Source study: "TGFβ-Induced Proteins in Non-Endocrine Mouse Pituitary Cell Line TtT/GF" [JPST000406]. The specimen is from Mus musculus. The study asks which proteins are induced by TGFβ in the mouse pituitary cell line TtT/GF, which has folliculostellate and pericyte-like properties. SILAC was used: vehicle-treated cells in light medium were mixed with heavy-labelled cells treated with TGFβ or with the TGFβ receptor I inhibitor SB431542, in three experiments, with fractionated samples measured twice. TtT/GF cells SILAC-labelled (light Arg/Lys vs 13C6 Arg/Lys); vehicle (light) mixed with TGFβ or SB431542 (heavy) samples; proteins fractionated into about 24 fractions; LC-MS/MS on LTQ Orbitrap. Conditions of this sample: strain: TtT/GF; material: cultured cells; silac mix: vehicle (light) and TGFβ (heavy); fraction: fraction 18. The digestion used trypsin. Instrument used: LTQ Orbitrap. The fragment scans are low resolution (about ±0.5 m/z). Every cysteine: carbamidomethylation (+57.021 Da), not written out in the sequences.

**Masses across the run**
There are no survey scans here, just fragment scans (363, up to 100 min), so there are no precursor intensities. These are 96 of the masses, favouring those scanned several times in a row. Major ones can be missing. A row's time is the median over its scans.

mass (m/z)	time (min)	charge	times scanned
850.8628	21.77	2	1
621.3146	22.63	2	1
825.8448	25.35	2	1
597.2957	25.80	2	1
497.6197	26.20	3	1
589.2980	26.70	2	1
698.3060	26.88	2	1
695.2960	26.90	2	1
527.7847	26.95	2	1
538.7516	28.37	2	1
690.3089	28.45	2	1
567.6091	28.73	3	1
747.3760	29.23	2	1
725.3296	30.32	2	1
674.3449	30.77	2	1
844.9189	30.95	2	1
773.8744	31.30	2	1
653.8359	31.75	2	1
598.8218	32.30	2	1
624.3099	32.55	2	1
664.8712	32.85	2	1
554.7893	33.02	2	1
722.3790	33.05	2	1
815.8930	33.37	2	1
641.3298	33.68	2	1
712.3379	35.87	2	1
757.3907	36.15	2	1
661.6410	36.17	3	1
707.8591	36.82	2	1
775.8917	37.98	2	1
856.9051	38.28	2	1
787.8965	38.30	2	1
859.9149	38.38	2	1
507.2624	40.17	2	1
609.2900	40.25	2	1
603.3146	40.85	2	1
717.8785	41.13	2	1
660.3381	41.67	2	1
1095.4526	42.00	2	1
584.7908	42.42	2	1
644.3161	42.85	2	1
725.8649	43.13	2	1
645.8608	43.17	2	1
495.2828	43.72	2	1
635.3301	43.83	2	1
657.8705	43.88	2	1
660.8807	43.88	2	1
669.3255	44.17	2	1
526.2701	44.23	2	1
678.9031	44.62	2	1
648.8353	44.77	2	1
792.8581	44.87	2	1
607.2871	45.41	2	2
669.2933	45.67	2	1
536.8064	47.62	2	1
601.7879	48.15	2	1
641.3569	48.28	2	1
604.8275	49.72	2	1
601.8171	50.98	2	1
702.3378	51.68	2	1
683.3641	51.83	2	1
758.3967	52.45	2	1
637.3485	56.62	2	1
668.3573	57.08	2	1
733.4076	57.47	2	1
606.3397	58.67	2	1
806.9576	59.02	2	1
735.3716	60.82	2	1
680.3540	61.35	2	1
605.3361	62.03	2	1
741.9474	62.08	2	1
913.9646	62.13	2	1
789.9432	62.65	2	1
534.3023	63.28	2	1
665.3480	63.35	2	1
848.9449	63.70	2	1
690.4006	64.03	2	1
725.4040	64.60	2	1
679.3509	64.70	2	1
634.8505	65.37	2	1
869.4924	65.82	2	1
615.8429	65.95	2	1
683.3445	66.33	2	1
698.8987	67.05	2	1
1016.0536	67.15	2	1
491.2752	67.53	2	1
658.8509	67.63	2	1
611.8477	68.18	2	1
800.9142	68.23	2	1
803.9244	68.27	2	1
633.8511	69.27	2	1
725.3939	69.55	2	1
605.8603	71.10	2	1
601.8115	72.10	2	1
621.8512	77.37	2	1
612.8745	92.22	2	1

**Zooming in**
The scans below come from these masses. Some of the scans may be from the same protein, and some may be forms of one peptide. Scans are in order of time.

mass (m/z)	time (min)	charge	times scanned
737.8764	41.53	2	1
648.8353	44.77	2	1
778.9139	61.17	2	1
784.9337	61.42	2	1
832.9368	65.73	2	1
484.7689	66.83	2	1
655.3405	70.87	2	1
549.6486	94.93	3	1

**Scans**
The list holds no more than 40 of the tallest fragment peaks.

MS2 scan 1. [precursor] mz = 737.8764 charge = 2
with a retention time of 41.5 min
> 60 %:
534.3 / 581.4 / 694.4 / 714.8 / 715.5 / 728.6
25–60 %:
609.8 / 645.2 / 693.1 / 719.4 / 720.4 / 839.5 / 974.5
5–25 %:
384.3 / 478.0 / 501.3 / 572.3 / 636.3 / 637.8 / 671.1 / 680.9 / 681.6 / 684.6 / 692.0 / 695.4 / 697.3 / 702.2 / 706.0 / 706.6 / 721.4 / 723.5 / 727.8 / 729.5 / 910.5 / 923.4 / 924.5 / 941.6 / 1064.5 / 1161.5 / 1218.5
Peak assignments: {"534.3": "y6", "681.6": "y7", "839.5": "y9", "910.5": "y10", "1064.5": "y12", "1161.5": "y13", "581.4": "y13++", "1218.5": "y14", "609.8": "y14++", "636.3": "b8", "941.6": "b11", "572.3": "y13-H2O++", "719.4": "b9-H2O", "923.4": "b11-H2O", "924.5": "b11-NH3", "728.6": "p-H2O++"}
Candidate: GAQGPPGATGFPGAAGR[+6.0201] (prob. 90%)

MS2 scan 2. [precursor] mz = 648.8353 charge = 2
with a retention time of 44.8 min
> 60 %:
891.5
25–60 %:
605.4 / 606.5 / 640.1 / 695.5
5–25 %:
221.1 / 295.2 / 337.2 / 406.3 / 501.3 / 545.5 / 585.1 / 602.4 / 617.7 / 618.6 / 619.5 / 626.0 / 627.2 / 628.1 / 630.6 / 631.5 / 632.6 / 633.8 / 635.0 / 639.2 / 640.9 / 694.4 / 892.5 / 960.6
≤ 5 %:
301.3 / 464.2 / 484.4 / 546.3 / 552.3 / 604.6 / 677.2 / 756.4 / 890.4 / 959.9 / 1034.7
Peak assignments: {"337.2": "y3", "484.4": "y4", "695.5": "y6", "891.5": "y8", "221.1": "b2", "406.3": "b4", "602.4": "b6", "960.6": "b9", "640.1": "p-H2O++", "892.5": "y8 M+1"}
Candidate: YGGQPVPNFPSK[+6.0201] (prob. 85%)

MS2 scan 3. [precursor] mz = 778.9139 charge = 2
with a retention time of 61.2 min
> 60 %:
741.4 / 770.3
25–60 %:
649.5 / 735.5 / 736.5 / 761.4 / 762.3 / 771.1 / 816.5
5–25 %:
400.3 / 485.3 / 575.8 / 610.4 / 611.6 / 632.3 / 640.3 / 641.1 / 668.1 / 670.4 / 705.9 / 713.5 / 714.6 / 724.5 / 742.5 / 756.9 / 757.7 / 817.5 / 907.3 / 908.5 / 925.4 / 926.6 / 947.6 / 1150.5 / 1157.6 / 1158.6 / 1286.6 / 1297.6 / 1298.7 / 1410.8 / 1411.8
Peak assignments: {"632.3": "y5", "816.5": "y7", "947.6": "y8", "1157.6": "y10", "1286.6": "y11", "400.3": "b3", "610.4": "b5", "741.4": "b6", "925.4": "b8", "1150.5": "b10", "575.8": "b10++", "1297.6": "b11", "649.5": "b11++", "1410.8": "b12", "705.9": "b12++", "724.5": "b6-NH3", "908.5": "b8-NH3", "640.3": "b11-H2O++", "770.3": "p-H2O++", "742.5": "b6 M+1", "817.5": "y7 M+1", "926.6": "b8 M+1", "1158.6": "y10 M+1", "1298.7": "b11 M+1", "1411.8": "b12 M+1"}
Candidate: NREPLMPSPQFIK (prob. 99%)

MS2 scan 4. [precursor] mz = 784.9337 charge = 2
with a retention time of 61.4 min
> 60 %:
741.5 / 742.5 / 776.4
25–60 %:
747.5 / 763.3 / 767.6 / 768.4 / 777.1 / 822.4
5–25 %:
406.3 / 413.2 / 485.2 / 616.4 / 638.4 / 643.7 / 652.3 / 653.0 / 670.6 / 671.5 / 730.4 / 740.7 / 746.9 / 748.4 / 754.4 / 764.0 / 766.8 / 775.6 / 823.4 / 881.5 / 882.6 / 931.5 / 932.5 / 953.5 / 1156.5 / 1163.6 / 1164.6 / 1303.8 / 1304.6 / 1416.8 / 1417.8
Peak assignments: {"413.2": "y3", "638.4": "y5", "822.4": "y7", "953.5": "y8", "1163.6": "y10", "406.3": "b3", "616.4": "b5", "747.5": "b6", "931.5": "b8", "1156.5": "b10", "1303.8": "b11", "652.3": "b11++", "1416.8": "b12", "485.2": "b4-H2O", "730.4": "b6-NH3", "776.4": "p-H2O++", "748.4": "b6 M+1", "823.4": "y7 M+1", "932.5": "b8 M+1", "1164.6": "y10 M+1", "1304.6": "b11 M+1", "1417.8": "b12 M+1"}
Candidate: NR[+6.0201]EPLMPSPQFIK[+6.0201] (prob. 99%)

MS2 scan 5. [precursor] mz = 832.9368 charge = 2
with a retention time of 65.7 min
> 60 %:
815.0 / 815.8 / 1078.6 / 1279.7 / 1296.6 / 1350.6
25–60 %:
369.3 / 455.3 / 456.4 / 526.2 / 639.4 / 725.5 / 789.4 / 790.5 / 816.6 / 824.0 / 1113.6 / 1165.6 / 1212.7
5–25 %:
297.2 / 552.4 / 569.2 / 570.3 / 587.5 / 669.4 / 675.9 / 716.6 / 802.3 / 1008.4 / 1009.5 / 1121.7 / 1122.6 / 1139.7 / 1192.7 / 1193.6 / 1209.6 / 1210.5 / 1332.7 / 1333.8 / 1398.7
Peak assignments: {"455.3": "y4", "526.2": "y5", "639.4": "y6", "1078.6": "y10", "1165.6": "y11", "1279.7": "y12", "1350.6": "y13", "675.9": "y13++", "725.5": "y14++", "1139.7": "b11", "1210.5": "b12", "1398.7": "b14", "1332.7": "y13-H2O", "297.2": "b3-H2O", "569.2": "b6-H2O", "1008.4": "b10-H2O", "1009.5": "b10-NH3", "1121.7": "b11-H2O", "1122.6": "b11-NH3", "1192.7": "b12-H2O", "824.0": "p-H2O++"}
Candidate: NTVANSPQTLLAGMNK[+6.0201] (prob. 99%)

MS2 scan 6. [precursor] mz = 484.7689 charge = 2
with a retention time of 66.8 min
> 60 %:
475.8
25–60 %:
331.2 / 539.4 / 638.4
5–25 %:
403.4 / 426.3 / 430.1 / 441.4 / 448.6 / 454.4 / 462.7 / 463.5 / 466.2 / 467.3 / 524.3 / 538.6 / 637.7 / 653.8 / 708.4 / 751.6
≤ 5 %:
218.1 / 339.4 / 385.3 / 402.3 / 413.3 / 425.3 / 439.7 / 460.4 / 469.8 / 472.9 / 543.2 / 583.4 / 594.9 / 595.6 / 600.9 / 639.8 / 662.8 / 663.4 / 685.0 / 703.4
Peak assignments: {"426.3": "y3", "539.4": "y4", "638.4": "y5", "751.6": "y6", "218.1": "b2", "331.2": "b3", "430.1": "b4", "475.8": "p-H2O++"}
Candidate: CGLVLSWK[+6.0201] (prob. 99%)

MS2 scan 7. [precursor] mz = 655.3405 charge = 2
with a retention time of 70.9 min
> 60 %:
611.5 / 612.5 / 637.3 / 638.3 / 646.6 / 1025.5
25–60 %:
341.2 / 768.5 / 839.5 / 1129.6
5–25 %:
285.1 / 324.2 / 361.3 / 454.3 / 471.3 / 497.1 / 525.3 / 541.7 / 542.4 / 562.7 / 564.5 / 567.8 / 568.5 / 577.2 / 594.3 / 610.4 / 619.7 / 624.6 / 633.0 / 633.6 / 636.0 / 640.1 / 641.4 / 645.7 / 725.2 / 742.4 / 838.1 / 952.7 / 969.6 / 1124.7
Peak assignments: {"341.2": "y2", "454.3": "y3", "568.5": "y4", "768.5": "y6", "839.5": "y7", "1025.5": "y8", "1124.7": "y9", "285.1": "b3", "471.3": "b4", "542.4": "b5", "742.4": "b7", "969.6": "b9", "1129.6": "b10", "324.2": "y2-NH3", "525.3": "b5-NH3", "952.7": "b9-NH3", "646.6": "p-H2O++"}
Candidate: NAVWALSNLCR[+6.0201] (prob. 99%)

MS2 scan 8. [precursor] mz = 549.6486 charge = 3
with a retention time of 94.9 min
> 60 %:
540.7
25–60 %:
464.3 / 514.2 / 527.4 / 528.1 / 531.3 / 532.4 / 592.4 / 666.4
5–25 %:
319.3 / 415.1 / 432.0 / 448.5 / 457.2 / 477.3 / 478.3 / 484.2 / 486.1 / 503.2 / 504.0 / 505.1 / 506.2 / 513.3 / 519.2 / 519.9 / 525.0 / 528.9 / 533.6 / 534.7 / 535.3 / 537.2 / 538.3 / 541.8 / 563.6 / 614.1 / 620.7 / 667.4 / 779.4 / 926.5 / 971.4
Peak assignments: {"464.3": "y4", "971.4": "b10", "592.4": "b12++", "620.7": "b13++", "477.3": "b10-H2O++", "486.1": "b5-H2O or b10++", "563.6": "y5 or y11-H2O++"}
Candidate: NAGTCLSPAVIVGLLR[+6.0201] (prob. 60%)

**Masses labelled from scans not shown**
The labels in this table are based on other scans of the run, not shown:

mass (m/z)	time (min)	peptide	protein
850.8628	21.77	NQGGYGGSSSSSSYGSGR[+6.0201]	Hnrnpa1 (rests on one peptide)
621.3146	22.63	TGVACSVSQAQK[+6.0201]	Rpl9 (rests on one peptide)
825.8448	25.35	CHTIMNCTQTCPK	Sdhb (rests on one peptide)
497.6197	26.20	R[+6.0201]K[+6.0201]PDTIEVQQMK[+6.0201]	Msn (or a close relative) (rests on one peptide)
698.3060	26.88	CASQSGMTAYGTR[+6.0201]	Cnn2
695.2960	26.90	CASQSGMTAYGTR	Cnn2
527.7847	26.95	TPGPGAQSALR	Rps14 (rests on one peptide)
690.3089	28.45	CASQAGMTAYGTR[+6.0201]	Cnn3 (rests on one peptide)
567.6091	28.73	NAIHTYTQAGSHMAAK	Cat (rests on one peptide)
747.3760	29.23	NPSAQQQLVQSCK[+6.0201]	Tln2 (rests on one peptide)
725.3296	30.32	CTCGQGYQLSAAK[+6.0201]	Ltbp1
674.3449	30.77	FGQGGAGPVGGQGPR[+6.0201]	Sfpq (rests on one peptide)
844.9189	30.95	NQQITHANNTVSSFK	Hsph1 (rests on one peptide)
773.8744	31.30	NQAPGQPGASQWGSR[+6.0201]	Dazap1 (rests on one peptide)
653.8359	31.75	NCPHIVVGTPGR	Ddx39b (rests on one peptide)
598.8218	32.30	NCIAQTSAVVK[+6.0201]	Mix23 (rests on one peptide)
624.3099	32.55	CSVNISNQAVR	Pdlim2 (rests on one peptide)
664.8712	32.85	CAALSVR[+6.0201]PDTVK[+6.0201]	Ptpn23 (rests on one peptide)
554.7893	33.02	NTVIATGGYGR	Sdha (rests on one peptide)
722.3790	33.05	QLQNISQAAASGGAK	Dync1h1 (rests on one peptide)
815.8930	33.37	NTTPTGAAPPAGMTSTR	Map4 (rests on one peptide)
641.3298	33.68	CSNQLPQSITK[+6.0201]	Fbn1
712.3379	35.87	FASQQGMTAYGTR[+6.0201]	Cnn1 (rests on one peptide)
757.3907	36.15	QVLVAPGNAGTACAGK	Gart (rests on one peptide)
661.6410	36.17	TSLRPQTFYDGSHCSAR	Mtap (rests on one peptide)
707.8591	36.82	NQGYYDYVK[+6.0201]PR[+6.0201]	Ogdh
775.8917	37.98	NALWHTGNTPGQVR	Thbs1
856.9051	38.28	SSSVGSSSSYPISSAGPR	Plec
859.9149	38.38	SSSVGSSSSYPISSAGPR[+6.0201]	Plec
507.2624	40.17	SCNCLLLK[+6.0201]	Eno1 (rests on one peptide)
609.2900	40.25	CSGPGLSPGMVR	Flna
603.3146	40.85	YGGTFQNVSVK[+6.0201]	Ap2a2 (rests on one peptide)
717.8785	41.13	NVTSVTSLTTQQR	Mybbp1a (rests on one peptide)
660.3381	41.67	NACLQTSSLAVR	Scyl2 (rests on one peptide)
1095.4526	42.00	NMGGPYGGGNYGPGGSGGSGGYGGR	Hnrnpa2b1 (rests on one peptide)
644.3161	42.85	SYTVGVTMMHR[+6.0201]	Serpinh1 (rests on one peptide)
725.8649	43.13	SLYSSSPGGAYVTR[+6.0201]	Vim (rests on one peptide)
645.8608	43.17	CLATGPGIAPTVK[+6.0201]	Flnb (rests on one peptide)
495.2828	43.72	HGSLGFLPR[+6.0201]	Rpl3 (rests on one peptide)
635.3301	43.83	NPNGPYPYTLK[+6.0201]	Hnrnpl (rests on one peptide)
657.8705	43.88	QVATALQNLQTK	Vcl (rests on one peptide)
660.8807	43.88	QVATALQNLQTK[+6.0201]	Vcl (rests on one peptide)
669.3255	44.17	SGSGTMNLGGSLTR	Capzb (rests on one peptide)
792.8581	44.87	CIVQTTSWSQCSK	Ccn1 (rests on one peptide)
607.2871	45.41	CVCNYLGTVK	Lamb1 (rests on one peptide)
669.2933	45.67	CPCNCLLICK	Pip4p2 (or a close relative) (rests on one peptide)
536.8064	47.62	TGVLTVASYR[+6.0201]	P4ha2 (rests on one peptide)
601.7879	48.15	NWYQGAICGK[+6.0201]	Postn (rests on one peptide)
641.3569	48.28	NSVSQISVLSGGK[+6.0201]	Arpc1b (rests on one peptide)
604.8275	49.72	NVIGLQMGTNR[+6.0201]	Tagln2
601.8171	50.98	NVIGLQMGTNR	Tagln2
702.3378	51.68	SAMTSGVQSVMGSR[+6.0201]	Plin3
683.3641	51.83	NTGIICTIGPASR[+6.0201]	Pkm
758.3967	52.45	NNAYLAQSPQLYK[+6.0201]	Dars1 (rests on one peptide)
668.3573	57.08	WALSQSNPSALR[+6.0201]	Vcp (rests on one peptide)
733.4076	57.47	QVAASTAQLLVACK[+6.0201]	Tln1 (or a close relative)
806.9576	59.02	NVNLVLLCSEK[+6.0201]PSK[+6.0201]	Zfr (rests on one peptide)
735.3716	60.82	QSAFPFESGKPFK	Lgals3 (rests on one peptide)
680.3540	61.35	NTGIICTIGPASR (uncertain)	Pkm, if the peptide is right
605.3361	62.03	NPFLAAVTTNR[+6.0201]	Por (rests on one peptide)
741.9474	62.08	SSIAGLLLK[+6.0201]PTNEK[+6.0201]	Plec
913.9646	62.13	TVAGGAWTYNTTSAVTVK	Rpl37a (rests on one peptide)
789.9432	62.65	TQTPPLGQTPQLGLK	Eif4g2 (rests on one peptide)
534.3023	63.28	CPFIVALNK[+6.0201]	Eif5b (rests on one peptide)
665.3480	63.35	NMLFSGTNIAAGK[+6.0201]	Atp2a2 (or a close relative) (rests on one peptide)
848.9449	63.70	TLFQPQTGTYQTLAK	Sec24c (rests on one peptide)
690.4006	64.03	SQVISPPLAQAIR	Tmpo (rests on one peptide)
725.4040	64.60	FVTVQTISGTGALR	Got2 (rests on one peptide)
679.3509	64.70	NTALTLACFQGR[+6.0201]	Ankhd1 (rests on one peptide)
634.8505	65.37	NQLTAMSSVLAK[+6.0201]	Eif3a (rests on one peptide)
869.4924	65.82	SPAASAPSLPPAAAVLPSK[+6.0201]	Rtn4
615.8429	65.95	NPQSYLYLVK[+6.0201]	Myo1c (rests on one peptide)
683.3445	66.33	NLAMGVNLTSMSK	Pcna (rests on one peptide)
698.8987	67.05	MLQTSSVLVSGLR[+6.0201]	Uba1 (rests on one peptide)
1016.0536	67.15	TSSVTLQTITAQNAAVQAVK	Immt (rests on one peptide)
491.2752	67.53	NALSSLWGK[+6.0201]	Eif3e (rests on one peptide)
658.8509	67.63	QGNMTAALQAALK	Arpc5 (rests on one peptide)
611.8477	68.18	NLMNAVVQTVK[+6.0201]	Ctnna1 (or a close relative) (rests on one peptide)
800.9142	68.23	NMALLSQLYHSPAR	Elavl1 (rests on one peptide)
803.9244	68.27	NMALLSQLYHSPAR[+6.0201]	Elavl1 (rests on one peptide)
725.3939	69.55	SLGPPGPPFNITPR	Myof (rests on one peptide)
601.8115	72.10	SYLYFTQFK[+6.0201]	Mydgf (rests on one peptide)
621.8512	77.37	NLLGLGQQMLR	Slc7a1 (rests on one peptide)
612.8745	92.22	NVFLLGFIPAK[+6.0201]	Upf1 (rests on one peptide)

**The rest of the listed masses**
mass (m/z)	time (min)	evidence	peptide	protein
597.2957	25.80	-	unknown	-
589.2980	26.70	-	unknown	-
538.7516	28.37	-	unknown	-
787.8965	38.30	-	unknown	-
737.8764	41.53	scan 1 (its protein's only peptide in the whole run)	GAQGPPGATGFPGAAGR[+6.0201]	Col2a1 (rests on one peptide)
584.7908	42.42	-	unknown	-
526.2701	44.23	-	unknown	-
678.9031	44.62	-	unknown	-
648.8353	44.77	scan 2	YGGQPVPNFPSK[+6.0201]	Flna
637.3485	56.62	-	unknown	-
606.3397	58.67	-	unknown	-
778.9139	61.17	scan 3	NREPLMPSPQFIK	Tomm70
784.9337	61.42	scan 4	NR[+6.0201]EPLMPSPQFIK[+6.0201]	Tomm70
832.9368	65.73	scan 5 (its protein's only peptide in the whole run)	NTVANSPQTLLAGMNK[+6.0201]	Abce1 (rests on one peptide)
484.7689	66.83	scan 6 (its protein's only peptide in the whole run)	CGLVLSWK[+6.0201]	Rbm25 (rests on one peptide)
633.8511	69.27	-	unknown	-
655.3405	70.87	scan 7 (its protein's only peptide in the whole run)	NAVWALSNLCR[+6.0201]	Kpna6 (or a close relative) (rests on one peptide)
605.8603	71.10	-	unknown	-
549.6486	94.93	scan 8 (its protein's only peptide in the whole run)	NAGTCLSPAVIVGLLR[+6.0201] (uncertain)	Phgdh, if the peptide is right (rests on one peptide)